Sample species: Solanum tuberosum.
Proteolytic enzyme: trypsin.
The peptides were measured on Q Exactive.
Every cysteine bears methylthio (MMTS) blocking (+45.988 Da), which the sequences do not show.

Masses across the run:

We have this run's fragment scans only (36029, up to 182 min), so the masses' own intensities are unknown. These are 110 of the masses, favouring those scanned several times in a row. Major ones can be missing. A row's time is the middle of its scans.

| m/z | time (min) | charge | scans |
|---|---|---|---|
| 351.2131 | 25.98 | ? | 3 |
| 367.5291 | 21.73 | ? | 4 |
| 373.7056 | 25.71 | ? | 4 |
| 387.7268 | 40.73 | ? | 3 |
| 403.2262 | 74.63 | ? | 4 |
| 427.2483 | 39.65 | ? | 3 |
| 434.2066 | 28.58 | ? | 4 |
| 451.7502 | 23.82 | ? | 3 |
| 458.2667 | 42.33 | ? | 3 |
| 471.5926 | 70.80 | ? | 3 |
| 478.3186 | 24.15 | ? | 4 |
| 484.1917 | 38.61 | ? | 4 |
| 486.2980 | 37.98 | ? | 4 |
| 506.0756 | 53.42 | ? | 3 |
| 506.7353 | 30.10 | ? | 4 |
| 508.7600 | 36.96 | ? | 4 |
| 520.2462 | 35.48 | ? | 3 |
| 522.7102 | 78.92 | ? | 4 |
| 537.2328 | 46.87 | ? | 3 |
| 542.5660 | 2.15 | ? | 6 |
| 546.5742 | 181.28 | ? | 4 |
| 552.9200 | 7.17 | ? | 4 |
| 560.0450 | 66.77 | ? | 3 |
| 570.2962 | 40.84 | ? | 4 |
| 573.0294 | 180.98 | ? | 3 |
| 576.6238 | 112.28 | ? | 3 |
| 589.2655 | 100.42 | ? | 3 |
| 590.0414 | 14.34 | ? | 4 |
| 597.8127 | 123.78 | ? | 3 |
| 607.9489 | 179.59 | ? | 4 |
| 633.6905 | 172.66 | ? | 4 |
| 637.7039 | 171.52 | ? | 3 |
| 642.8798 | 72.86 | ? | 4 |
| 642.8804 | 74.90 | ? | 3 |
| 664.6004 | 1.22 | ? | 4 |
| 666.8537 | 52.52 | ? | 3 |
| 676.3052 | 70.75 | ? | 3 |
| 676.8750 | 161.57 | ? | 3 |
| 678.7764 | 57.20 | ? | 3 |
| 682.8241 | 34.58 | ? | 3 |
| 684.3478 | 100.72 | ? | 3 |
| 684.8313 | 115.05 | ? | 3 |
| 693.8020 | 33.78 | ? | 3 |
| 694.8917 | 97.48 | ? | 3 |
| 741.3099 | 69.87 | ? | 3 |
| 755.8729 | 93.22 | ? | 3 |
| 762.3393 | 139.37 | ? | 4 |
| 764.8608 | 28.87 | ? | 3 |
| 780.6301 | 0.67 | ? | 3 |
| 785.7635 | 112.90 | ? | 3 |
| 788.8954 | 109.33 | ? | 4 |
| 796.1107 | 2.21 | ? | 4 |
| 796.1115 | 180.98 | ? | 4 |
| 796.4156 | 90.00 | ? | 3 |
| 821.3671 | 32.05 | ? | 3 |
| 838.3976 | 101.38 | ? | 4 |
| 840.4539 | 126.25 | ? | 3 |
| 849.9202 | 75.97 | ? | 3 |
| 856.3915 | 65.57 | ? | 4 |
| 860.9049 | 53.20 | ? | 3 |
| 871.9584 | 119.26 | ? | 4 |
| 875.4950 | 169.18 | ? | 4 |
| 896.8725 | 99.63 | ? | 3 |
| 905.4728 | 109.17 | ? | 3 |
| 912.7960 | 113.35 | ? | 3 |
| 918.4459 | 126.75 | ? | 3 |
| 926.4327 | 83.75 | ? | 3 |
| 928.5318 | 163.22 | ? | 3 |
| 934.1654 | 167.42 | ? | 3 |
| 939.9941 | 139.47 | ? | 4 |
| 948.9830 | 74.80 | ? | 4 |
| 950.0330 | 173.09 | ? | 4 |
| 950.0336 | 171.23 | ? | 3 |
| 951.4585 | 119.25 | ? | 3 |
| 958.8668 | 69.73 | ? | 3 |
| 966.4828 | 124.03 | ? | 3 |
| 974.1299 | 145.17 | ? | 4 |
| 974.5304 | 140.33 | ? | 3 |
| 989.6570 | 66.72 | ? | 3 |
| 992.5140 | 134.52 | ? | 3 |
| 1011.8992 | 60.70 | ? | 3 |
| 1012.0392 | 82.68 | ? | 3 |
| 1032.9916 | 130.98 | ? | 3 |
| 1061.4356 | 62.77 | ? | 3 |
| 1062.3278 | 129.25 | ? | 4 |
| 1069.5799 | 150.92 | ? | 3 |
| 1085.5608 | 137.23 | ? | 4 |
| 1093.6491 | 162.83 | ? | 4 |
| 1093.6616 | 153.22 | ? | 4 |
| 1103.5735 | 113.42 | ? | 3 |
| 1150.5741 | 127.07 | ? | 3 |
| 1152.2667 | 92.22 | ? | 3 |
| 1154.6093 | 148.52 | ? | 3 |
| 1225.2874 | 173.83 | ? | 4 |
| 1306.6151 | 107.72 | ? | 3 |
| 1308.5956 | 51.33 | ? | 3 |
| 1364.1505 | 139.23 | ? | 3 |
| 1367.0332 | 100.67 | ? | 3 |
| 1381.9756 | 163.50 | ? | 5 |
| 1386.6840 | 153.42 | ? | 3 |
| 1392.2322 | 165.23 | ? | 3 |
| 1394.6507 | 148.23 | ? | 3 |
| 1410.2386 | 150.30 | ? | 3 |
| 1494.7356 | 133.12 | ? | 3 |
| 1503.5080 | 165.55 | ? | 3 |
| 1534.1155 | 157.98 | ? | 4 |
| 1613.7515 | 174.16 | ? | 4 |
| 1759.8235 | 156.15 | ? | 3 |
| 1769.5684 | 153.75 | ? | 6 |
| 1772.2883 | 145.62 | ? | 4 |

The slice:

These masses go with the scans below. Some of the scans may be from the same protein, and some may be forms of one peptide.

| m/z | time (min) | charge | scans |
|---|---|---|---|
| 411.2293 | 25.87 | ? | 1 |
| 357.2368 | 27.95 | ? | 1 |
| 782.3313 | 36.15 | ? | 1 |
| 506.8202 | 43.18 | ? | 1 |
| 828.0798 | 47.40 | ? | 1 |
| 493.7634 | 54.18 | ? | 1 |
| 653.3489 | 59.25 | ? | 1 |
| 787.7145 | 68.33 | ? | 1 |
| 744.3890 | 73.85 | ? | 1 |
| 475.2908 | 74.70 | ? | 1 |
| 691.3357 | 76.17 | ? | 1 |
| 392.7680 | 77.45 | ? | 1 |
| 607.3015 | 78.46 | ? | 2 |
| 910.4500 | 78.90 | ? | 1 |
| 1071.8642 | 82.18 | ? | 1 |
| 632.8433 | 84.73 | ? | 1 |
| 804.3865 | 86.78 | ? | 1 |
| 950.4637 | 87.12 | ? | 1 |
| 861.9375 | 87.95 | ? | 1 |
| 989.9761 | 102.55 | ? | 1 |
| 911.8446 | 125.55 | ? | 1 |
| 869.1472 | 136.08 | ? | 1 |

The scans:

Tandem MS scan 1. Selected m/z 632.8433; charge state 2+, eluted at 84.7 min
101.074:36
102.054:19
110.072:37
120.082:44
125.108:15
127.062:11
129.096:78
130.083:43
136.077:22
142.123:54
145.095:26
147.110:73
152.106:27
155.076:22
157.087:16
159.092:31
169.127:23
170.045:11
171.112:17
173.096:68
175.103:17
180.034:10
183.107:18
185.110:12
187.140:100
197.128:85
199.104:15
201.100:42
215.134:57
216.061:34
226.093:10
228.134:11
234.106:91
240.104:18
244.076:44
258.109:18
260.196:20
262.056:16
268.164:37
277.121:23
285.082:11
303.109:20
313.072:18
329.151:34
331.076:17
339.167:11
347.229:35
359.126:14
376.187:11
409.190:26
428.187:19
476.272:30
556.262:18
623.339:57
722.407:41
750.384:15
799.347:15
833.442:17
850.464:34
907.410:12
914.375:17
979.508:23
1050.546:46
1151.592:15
Fragment assignments:
y1 147.11
y3 347.23
y4 476.27
y5 623.34
y6 722.41
y7 850.46
y8 979.51
y9 1050.55
y10 1151.59
y7-NH3 833.44
b2-H2O 197.13
b3-H2O 268.16
int. VFE 376.19
imm E 102.05
imm F 120.08
Suggested sequence: LTAEQVFELSK [near certain]

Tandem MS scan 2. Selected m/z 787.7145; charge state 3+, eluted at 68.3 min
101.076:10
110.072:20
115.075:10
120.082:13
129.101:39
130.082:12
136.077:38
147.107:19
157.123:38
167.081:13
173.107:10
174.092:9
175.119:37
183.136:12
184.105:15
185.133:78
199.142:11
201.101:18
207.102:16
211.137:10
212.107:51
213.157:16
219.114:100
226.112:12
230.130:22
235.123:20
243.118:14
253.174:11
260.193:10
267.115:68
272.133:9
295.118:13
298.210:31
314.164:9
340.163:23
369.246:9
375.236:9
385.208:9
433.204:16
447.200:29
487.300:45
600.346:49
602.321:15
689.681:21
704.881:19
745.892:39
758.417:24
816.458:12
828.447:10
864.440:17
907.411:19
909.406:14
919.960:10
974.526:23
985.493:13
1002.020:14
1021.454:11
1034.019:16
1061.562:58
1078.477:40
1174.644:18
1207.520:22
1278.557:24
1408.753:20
Fragment assignments:
y1 175.12
y4 487.30
y5 602.32
y7 816.46
y9 974.53
y10 1061.56
y11 1174.64
y13 1408.75
y13++ 704.88
y16++ 864.44
y18++ 985.49
y19++ 1034.02
y19+++ 689.68
y17-NH3++ 919.96
y19-CH4SO++ 1002.02
a2 267.12
int. PNQ 340.16
imm H 110.07
imm Y 136.08
Suggested sequence: YMPNQAM(+15.99)TPHISGTTIDAQLR [near certain]

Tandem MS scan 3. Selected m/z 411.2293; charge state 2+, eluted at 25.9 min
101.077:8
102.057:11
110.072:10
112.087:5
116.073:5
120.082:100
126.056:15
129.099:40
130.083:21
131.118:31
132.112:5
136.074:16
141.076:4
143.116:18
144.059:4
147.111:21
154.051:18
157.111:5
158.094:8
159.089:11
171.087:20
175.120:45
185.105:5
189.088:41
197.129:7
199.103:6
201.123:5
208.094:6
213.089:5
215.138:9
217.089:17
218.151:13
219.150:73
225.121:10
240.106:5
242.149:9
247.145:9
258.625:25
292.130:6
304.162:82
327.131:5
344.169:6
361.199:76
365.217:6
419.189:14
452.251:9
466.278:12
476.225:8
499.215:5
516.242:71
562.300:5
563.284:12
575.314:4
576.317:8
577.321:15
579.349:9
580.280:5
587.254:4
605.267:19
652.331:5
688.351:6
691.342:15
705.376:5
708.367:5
Fragment assignments:
y1 147.11
y2 218.15
y3 365.22
y4 452.25
y6 708.37
b2 242.15
y2-NH3 201.12
y5-H2O 562.30
y5-NH3 563.28
y6-NH3 691.34
b2-NH3 225.12
imm F 120.08
Suggested sequence: LQQSFAK [very likely]

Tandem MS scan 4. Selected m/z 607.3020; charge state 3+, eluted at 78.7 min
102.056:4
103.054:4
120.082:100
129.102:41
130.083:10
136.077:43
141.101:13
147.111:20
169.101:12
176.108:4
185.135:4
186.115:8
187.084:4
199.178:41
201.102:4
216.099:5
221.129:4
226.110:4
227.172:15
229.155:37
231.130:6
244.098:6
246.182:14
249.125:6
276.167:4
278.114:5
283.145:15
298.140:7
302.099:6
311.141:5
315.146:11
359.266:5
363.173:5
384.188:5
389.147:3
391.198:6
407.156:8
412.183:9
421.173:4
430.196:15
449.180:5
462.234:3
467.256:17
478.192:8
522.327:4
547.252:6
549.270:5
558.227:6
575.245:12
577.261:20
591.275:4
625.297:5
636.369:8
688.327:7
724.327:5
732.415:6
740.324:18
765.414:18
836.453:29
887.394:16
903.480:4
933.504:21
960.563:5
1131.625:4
Fragment assignments:
y1 147.11
y2 246.18
y3 359.27
y4 522.33
y5 636.37
y6 765.41
y7 836.45
y8 933.50
y8++ 467.26
b2 311.14
b5 625.30
b6 740.32
b7 887.39
y1-H2O 129.10
y2-NH3 229.16
a2 283.15
int. NY 278.11
int. PAE 298.14
int. GED 302.10
int. ENY-H2O 389.15
int. NYI 391.20
int. ENY 407.16
int. PAEN 412.18
int. KGED 430.20
int. FKGE 462.23
int. AENY 478.19
int. PAENY 575.25
int. PAENYI 688.33
imm E 102.06
imm F 120.08
imm Y 136.08
Suggested sequence: YFKGEDFPAENYIVK [near certain]

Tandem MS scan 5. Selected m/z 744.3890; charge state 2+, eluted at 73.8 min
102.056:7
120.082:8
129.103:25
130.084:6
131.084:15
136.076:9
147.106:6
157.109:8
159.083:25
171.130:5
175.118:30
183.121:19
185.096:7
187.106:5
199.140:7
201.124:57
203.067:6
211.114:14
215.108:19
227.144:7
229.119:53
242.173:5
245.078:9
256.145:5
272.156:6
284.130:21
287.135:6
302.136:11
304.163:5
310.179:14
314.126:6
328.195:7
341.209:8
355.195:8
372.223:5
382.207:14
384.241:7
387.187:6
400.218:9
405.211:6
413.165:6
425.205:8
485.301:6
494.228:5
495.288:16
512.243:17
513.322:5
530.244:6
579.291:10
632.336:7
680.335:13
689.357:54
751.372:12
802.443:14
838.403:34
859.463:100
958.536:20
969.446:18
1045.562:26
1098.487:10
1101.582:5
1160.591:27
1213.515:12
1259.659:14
Fragment assignments:
y1 175.12
y2 304.16
y3 405.21
y5 632.34
y6 689.36
y7 802.44
y8 859.46
y9 958.54
y10 1045.56
y11 1160.59
y12 1259.66
b2 229.12
b5 530.24
y1-H2O 157.11
y2-NH3 287.14
b3-H2O 310.18
b4-H2O 425.21
a1 102.06
a2 201.12
int. SV 187.11
int. DS 203.07
int. VDS 302.14
Suggested sequence: EVVDSVGIGNLTER [near certain]
Probable co-eluting peptide: SALDEMSATGAFER [z=2] - b4 387.19, y5 579.29, y6 680.34, y7 751.37, y8 838.40, y9 969.45, y10 1098.49, y11 1213.52

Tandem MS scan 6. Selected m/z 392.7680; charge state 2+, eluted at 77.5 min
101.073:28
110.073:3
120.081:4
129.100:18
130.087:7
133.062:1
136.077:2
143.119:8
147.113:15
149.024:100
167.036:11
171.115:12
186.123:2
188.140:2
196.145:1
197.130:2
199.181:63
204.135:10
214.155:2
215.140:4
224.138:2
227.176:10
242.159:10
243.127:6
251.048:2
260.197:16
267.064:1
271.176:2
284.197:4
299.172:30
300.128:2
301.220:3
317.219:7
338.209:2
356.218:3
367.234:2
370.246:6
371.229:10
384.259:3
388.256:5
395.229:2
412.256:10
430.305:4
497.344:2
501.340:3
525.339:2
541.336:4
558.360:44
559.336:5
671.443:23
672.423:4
Fragment assignments:
y1 147.11
y2 260.20
y3 388.26
y4 501.34
y5 558.36
y6 671.44
b2 227.18
b3 284.20
b5 525.34
y1-NH3 130.09
y3-H2O 370.25
y3-NH3 371.23
y5-NH3 541.34
a2 199.18
a5 497.34
prec-NH3++ 384.26
int. GLQ 299.17
int. LGLQ 412.26
Suggested sequence: ILGLQIK [long shot] / ILGLQLK [long shot] / IIGLQIK [long shot]
The I/L forms fit the peaks equally well.

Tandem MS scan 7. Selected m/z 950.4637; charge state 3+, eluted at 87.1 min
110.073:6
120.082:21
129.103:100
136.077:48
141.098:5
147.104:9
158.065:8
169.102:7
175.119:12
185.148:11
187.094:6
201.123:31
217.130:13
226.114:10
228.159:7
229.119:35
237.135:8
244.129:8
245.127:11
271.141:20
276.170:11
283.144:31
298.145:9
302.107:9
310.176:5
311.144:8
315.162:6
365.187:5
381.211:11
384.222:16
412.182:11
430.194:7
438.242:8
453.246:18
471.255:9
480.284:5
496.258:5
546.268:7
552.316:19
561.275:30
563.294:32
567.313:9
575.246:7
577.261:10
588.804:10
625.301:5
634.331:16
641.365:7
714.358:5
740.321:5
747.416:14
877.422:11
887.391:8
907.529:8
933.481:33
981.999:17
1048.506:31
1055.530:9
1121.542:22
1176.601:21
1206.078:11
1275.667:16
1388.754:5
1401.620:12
Relative to scan 4, this peptide measures about 1029.49 Da heavier. Recurring here: that scan's b5, b6 and b7. Shifted by that mass, divided by the ion's charge: that scan's y1 to 1176.60 (y10 here), y2 to 1275.67 (y11 here), y3 to 1388.75 (y12 here), y8++ to 982.00 (y17++ here).
Fragment assignments:
y1 175.12
y4 563.29
y5 634.33
y6 747.42
y8 933.48
y9 1048.51
y10 1176.60
y10++ 588.80
y11 1275.67
y12 1388.75
y17++ 982.00
y18++ 1055.53
y21++ 1206.08
b4 496.26
b5 625.30
b6 740.32
b7 887.39
y4-NH3 546.27
a2 283.14
int. PAEN 412.18
int. KGED 430.19
int. PAENY 575.25
imm F 120.08
imm Y 136.08
Suggested sequence: YFKGEDFPAENYIVKDGELAPQYR [near certain]

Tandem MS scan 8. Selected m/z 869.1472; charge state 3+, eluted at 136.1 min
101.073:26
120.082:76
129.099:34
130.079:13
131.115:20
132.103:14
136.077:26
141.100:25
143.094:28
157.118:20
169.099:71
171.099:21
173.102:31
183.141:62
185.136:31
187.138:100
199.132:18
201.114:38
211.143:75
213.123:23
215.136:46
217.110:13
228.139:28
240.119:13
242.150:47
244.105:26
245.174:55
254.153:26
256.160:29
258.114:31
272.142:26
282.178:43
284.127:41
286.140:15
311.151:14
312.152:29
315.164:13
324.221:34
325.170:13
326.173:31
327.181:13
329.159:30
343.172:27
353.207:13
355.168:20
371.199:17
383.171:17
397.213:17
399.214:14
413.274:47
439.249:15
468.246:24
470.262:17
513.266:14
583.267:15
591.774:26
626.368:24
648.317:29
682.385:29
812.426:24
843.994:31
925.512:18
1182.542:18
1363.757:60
Fragment assignments:
y4 470.26
y5 626.37
y6++ 371.20
y7 812.43
y8 925.51
y12 1363.76
y12++ 682.39
y15++ 843.99
b5 513.27
imm F 120.08
Suggested sequence: AALQEAFSTPILPLDILADRPPEK [very likely]

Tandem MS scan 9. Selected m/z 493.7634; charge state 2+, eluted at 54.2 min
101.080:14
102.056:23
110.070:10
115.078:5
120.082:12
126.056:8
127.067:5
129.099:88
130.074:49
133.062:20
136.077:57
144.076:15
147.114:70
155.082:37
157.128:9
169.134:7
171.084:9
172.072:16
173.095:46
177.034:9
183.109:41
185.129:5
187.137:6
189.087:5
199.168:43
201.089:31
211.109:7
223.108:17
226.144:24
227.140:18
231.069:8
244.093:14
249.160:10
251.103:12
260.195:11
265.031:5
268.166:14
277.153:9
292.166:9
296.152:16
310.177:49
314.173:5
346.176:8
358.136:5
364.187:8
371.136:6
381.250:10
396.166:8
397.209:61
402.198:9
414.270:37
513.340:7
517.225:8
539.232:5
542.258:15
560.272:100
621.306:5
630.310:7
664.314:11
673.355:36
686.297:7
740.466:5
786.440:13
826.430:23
Fragment assignments:
y1 147.11
y2 310.18
y3 397.21
y4 560.27
y5 673.36
y6 786.44
b2 201.09
b3 314.17
y2-H2O 292.17
y4-H2O 542.26
a1 102.06
a2 173.10
int. AL 185.13
int. YS-CO 223.11
int. IY-CO 249.16
int. YS 251.10
int. IY 277.15
int. IYS-H2O 346.18
int. IYS 364.19
imm Y 136.08
Suggested sequence: EALIYSYK [near certain]
Probable co-eluting peptide: DQNIVPGIK [z=2] - b2 244.09, b3 358.14, y4 414.27, y5 513.34, y7 740.47

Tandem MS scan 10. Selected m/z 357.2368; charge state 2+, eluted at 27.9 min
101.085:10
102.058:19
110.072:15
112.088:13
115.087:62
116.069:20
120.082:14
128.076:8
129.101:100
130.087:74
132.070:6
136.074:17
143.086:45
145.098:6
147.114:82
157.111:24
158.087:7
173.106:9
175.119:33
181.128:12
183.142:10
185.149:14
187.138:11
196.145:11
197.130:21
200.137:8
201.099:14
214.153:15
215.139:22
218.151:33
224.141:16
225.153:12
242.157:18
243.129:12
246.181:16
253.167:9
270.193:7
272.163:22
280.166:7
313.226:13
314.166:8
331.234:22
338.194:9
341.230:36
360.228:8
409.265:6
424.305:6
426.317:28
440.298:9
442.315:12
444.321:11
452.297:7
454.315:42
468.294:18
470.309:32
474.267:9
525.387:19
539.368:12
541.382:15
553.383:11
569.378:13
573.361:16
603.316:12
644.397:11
Fragment assignments:
y1 147.11
y2 218.15
y4 360.23
y1-H2O 129.10
y1-NH3 130.09
y3-NH3 272.16
Suggested sequence: KKPAAAK [long shot]

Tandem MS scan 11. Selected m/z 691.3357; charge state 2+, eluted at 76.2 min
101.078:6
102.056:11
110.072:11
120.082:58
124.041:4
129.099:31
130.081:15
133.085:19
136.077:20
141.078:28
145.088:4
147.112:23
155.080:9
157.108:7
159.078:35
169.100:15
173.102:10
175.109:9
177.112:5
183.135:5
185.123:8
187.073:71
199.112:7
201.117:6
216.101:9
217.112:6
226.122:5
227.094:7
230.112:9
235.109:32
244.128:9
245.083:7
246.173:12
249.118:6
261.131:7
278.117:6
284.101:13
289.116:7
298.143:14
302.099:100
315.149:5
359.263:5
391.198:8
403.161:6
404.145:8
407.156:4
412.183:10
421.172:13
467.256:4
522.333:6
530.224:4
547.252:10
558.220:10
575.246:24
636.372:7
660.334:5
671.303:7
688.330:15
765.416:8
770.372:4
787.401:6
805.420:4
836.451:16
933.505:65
Compared with scan 4, the neutral mass is about 438.23 Da lighter. The peaks in common include scan 4's y1, y3, y4, y5, y6, y7, y8 and y8++. Shifted by that mass: scan 4's b5 to 187.07 (b2 here), b6 to 302.10 (b3 here).
Fragment assignments:
y1 147.11
y3 359.26
y4 522.33
y5 636.37
y6 765.42
y7 836.45
y8 933.51
y8++ 467.26
b2 187.07
b3 302.10
a2 159.08
int. NYI 391.20
int. ENY 407.16
int. PAEN 412.18
int. PAENY 575.25
int. PAENYI 688.33
imm E 102.06
imm F 120.08
imm Y 136.08
Suggested sequence: GEDFPAENYIVK [near certain]

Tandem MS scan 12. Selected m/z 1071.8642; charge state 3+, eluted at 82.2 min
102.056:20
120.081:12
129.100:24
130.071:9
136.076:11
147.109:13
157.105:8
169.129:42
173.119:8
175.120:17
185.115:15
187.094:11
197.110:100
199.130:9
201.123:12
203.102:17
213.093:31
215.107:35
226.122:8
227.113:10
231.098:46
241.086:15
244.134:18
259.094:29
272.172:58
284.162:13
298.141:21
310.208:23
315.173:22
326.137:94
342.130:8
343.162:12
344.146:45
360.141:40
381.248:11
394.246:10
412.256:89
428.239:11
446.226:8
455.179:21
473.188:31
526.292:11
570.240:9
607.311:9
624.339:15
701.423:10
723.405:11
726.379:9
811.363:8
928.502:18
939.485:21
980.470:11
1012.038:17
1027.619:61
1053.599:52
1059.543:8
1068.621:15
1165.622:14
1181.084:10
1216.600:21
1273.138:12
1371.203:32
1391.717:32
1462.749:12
Fragment assignments:
y4 412.26
y7 726.38
y11 1165.62
y13 1391.72
y14 1462.75
y20++ 1059.54
y22++ 1181.08
y23++ 1216.60
y24++ 1273.14
y26++ 1371.20
b3 344.15
b4 473.19
b5 570.24
y2-NH3 201.12
y4-H2O 394.25
b3-H2O 326.14
b4-H2O 455.18
int. APE 298.14
int. TEE-H2O 342.13
int. NEV 343.16
int. TEE 360.14
int. PVIA 381.25
int. PVIANE 624.34
imm E 102.06
Suggested sequence: (+42.01)-ATEEPVIANEVVEEQAAPEPVKDEANPPAK [very likely]

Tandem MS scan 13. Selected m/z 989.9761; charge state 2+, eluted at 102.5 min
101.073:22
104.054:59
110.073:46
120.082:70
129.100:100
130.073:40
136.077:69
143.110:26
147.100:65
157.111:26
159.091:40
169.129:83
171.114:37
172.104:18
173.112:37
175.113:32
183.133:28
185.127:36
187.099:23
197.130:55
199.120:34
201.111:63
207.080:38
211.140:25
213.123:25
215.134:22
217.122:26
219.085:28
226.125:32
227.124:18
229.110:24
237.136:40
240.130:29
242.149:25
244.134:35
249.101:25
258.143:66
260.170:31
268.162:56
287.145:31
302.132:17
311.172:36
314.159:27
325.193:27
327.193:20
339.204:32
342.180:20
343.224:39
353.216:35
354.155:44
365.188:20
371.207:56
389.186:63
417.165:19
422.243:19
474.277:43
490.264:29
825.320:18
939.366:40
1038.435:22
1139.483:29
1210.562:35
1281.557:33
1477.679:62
Fragment assignments:
y5 490.26
y8 825.32
y9 939.37
y10 1038.44
y11 1139.48
y13 1281.56
y15 1477.68
b4 389.19
y3-NH3 258.14
imm M 104.05
Suggested sequence: MSLGLPVAATVNCADNTGAK [very likely]

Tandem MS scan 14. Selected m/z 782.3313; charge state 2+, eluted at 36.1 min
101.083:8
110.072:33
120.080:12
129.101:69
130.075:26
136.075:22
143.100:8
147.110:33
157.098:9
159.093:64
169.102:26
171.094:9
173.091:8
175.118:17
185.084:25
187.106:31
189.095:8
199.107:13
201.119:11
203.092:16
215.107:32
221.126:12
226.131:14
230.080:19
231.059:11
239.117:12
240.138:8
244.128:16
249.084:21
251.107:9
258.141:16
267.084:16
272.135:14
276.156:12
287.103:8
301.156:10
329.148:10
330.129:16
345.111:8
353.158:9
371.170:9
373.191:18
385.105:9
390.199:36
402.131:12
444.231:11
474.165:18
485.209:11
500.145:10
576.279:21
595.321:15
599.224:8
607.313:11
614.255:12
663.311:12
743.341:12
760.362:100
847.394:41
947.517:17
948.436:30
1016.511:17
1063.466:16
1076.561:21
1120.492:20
Fragment assignments:
y1 147.11
y2 276.16
y3 390.20
y4 576.28
y5 663.31
y6 760.36
y7 847.39
y8 948.44
y9 1063.47
y10 1120.49
b3 330.13
y1-H2O 129.10
y2-H2O 258.14
y6-NH3 743.34
a2 187.11
int. PSW-H2O 353.16
int. PSW 371.17
int. PSWNE 614.26
imm W 159.09
Suggested sequence: VDDNGDTSPSWNEK [near certain]

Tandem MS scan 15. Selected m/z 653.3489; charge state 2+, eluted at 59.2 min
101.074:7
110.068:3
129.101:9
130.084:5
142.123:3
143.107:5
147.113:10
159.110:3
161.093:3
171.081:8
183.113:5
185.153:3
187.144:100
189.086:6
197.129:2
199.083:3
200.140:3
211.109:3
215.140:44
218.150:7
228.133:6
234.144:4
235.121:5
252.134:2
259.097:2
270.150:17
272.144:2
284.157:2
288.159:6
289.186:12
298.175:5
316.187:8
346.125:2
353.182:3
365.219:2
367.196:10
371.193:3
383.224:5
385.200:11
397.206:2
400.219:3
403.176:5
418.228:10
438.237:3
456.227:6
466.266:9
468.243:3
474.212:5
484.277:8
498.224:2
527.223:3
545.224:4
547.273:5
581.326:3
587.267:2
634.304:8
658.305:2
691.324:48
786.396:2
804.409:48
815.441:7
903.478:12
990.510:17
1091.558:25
Fragment assignments:
y1 147.11
y2 218.15
y3 289.19
y4 418.23
y5 547.27
y6 634.30
y7 691.32
y8 804.41
y9 903.48
y10 990.51
y11 1091.56
b2 215.14
b3 316.19
y1-H2O 129.10
y1-NH3 130.08
y2-H2O 200.14
y4-H2O 400.22
y8-H2O 786.40
b2-H2O 197.13
b3-H2O 298.18
b5-H2O 484.28
a2 187.14
int. TS-CO 161.09
int. TS 189.09
int. SEE 346.13
Suggested sequence: TLTSVLGSEEAAK [near certain]

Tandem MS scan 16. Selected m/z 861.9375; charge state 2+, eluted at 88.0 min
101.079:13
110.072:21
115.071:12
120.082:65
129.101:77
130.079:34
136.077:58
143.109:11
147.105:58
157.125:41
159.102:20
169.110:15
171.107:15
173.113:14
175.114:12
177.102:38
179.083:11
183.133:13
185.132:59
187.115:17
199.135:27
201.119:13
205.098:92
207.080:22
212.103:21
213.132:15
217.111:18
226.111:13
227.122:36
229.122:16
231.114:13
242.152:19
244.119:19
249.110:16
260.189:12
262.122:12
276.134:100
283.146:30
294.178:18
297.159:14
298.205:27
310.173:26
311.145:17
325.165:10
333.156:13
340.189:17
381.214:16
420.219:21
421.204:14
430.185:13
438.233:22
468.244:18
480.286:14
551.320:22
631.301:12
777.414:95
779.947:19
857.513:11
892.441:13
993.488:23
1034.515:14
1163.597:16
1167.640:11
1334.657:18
Fragment assignments:
y2 310.17
y3 438.23
y4 551.32
y6 777.41
y7 892.44
y8 993.49
y10 1163.60
y12 1334.66
b2 205.10
b3 276.13
y1-H2O 129.10
y3-NH3 421.20
a2 177.10
int. AIG 242.15
int. PEI 340.19
int. PEIQ 468.24
imm F 120.08
imm Y 136.08
Suggested sequence: GFAIGNGLTDPEIQYK [near certain]

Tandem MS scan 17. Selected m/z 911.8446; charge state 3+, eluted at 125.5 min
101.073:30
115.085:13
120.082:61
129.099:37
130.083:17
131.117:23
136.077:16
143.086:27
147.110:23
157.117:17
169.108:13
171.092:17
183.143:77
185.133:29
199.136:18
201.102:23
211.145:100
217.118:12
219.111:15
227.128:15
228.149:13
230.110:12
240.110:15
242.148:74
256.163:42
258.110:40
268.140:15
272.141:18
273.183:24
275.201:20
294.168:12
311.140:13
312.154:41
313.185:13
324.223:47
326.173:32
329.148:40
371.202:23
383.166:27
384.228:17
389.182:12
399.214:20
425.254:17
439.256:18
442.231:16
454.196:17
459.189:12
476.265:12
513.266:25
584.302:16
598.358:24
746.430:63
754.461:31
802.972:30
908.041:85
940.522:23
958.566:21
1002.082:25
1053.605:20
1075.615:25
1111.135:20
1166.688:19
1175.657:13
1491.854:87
Against scan 8, this peptide measures about 128.09 Da heavier. The peaks in common include that scan's b5. Moved by the same mass: scan 8's y4 to 598.36 (y5 here), y5 to 754.46 (y6 here), y7 to 940.52 (y8 here), y8 to 1053.61 (y9 here), y12 to 1491.85 (y13 here).
Fragment assignments:
y5 598.36
y6 754.46
y8 940.52
y9 1053.61
y10 1166.69
y13 1491.85
y13++ 746.43
y14++ 802.97
y16++ 908.04
y17++ 958.57
y18++ 1002.08
y19++ 1075.62
y20++ 1111.14
y21++ 1175.66
b3 256.16
b4 384.23
b5 513.27
b6 584.30
y4-H2O++ 242.15
a2 115.09
int. PI 211.15
int. AF 219.11
int. QE 258.11
int. ALQ 313.19
int. PLD 326.17
int. QEA 329.15
int. LPLD 439.26
int. ALQE 442.23
imm F 120.08
Suggested sequence: AALQEAFSTPILPLDILADRPPEKK [near certain]

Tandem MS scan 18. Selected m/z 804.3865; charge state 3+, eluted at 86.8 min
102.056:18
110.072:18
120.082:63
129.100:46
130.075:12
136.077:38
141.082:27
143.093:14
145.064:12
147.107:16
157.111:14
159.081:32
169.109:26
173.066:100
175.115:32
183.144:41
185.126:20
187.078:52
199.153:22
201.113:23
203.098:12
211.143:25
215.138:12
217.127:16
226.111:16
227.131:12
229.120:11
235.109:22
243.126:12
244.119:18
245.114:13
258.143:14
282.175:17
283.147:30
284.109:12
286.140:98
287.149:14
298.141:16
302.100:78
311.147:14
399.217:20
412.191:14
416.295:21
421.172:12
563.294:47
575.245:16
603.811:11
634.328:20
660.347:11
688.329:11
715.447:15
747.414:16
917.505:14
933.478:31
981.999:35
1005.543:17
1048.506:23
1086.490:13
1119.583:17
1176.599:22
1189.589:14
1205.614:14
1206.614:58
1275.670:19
Relative to scan 7, this peptide measures about 438.23 Da lighter. Shared peaks include that scan's y4, y5, y6, y8, y9, y10, y11 and y17++.
Fragment assignments:
y4 563.29
y5 634.33
y6 747.41
y8 933.48
y9 1048.51
y10 1176.60
y11 1275.67
y17++ 982.00
b3 302.10
int. PAE 298.14
int. PAENY 575.25
int. PAENYI 688.33
imm E 102.06
imm F 120.08
imm Y 136.08
Suggested sequence: GEDFPAENYIVKDGELAPQYR [very likely]

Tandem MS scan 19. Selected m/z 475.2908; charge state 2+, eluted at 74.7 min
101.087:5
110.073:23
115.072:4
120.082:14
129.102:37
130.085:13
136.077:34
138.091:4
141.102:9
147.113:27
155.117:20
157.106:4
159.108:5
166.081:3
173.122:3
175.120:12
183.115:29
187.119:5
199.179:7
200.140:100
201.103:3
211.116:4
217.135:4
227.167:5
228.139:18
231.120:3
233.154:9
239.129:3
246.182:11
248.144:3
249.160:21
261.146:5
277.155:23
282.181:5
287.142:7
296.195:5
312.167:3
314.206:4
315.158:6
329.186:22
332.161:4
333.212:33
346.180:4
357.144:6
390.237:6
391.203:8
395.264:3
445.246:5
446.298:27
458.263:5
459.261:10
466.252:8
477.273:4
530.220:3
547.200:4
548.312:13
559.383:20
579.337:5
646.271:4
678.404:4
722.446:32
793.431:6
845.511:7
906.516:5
Fragment assignments:
y1 147.11
y2 246.18
y3 333.21
y4 446.30
y5 559.38
y6 722.45
b3 391.20
y1-H2O 129.10
y1-NH3 130.09
a2 200.14
int. LY-CO 249.16
int. LY 277.16
int. IIS-H2O 296.20
int. IIS 314.21
int. LYI 390.24
int. YIIS 477.27
imm Y 136.08
Suggested sequence: NLYIISVK [very likely]
Probable co-eluting peptide: KQFIIDVLHPGR [z=3] - y1 175.12, y4 466.25, y5 579.34, y6 678.40, y7 793.43, y8 906.52

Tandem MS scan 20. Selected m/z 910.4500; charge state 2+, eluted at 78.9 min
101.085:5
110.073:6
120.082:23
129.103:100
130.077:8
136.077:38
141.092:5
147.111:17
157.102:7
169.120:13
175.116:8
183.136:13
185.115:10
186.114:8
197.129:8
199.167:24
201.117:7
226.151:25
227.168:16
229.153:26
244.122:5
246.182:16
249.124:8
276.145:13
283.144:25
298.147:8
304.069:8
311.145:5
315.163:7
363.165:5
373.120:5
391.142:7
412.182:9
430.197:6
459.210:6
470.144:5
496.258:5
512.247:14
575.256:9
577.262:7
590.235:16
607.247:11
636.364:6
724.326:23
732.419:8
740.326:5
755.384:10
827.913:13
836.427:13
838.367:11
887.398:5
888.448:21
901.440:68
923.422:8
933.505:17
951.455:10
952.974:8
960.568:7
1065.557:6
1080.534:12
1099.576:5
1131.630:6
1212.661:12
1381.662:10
Same neutral mass as scan 4, at another charge and at about the same time. Recurring here: scan 4's b2, b6, b7, y1, y2, y5 and y8.
Fragment assignments:
y1 147.11
y2 246.18
y5 636.36
y8 933.51
y12 1381.66
y13++ 755.38
b2 311.15
b4 496.26
b6 740.33
b7 887.40
y1-H2O 129.10
y2-NH3 229.15
a2 283.14
prec-H2O++ 901.44
int. PAEN 412.18
int. KGED 430.20
imm F 120.08
imm Y 136.08
Suggested sequence: YFKGEDFPAENYIVK [near certain]

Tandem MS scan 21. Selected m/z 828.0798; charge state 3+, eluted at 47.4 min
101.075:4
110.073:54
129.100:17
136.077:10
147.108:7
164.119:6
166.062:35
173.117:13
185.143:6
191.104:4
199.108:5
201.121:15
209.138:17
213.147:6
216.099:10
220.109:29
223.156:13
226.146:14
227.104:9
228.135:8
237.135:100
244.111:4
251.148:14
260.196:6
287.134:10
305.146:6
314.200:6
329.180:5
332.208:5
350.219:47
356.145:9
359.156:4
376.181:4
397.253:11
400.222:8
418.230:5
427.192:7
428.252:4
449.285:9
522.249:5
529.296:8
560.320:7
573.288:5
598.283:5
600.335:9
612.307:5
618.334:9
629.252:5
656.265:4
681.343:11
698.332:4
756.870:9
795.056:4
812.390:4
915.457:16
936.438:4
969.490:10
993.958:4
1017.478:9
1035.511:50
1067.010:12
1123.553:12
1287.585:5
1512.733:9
Fragment assignments:
y2 260.20
y3 397.25
y4 560.32
y7 915.46
y10 1287.59
y12 1512.73
y12++ 756.87
y16++ 1017.48
y17++ 1067.01
y18++ 1123.55
y19+++ 795.06
b2 237.14
b3 350.22
b4 449.29
y13-NH3++ 812.39
b3-H2O 332.21
a2 209.14
int. EP-CO 199.11
int. EP 227.10
int. EPE 356.15
int. TEQ 359.16
int. PKDQE 598.28
int. PEEYH 656.27
imm H 110.07
imm Y 136.08
Suggested sequence: VHIVYTEQPKDQEPEEYHIK [very likely]

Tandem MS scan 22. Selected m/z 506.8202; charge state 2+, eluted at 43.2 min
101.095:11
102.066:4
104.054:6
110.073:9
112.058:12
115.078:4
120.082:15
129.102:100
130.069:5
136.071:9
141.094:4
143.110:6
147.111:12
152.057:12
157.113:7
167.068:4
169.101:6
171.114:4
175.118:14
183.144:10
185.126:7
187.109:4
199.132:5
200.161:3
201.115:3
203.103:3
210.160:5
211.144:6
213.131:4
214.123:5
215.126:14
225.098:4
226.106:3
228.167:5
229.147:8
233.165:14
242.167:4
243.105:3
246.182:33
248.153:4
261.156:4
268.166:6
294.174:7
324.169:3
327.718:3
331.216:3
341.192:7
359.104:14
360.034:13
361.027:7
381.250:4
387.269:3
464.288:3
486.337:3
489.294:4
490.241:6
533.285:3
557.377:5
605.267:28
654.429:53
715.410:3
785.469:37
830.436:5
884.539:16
Fragment assignments:
y1 175.12
y3 387.27
y4 486.34
y5 557.38
y6 654.43
y6++ 327.72
y7 785.47
y8 884.54
b2 228.17
b2-H2O 210.16
b2-NH3 211.14
a3 331.22
int. PAV 268.17
int. PAVI 381.25
imm M 104.05
Suggested sequence: KVMPAVIVR [near certain]

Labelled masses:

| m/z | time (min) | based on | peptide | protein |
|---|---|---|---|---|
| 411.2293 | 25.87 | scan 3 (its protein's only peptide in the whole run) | LQQSFAK | Peroxidase (A0ABQ7UAC5) (rests on one peptide) |
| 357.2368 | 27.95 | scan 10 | KKPAAAK (only a guess) | H15 domain-containing protein (A0ABQ7TYU2), if the peptide is right |
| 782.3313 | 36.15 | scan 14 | VDDNGDTSPSWNEK | C2 domain-containing protein (M1AMV5) |
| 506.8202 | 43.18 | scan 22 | KVMPAVIVR | 60S ribosomal protein L17 (M1BFR3) |
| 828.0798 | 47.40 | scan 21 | VHIVYTEQPKDQEPEEYHIK | Pit2 protein (M1CGN0) |
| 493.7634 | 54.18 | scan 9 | EALIYSYK | Pit2 protein (M1CGN0) |
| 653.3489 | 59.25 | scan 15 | TLTSVLGSEEAAK | Pit2 protein (M1CGN0) |
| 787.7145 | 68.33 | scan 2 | YMPNQAM(+15.99)TPHISGTTIDAQLR | FDH1 |
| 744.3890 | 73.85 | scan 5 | EVVDSVGIGNLTER | C2 domain-containing protein (M1AMV5) |
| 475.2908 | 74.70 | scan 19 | NLYIISVK | 60S ribosomal protein L17 (M1BFR3) |
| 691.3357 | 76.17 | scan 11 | GEDFPAENYIVK | FDH1 |
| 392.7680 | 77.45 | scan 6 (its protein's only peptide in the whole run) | ILGLQIK (I or L uncertain) | FAD-linked oxidoreductase 1 (M1B364) (rests on one peptide) |
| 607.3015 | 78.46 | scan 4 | YFKGEDFPAENYIVK | FDH1 |
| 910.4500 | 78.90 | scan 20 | YFKGEDFPAENYIVK | FDH1 |
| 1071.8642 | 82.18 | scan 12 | (+42.01)-ATEEPVIANEVVEEQAAPEPVKDEANPPAK | H15 domain-containing protein (A0ABQ7TYU2) |
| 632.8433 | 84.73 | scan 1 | LTAEQVFELSK | Pit2 protein (M1CGN0) |
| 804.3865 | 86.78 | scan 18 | GEDFPAENYIVKDGELAPQYR | FDH1 |
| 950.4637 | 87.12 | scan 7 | YFKGEDFPAENYIVKDGELAPQYR | FDH1 |
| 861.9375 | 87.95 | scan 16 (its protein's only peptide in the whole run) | GFAIGNGLTDPEIQYK | Carboxypeptidase (A0ABQ7ULB5) (rests on one peptide) |
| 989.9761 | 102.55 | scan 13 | MSLGLPVAATVNCADNTGAK | 60S ribosomal protein L17 (M1BFR3) |
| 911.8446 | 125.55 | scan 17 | AALQEAFSTPILPLDILADRPPEKK | Translocon-associated protein subunit beta (Q2VCI0) |
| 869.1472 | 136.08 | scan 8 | AALQEAFSTPILPLDILADRPPEK | Translocon-associated protein subunit beta (Q2VCI0) |

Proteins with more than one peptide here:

- Scans 1, 9, 15 and 21: 4 peptides of Pit2 protein (M1CGN0). These scans cover residues 15-55 and 65-75 of its 95 residues.
- Scans 2, 4, 7, 11, 18 and 20: 5 peptides of Formate dehydrogenase, mitochondrial (FDH1, Q07511). These scans cover residues 326-346 and 358-381 of its 381 residues.
- Scans 5 and 14: 2 peptides of C2 domain-containing protein (LOC102581444, M1AMV5). These scans cover residues 45-58 and 98-111 of its 351 residues.
- Scans 8 and 17: 2 peptides of Translocon-associated protein subunit beta (Q2VCI0). These scans cover residues 127-151 of its 192 residues.
- Scans 13, 19 and 22: 3 peptides of 60S ribosomal protein L17 (LOC102601959, M1BFR3). These scans cover residues 16-43 and 75-83 of its 140 residues.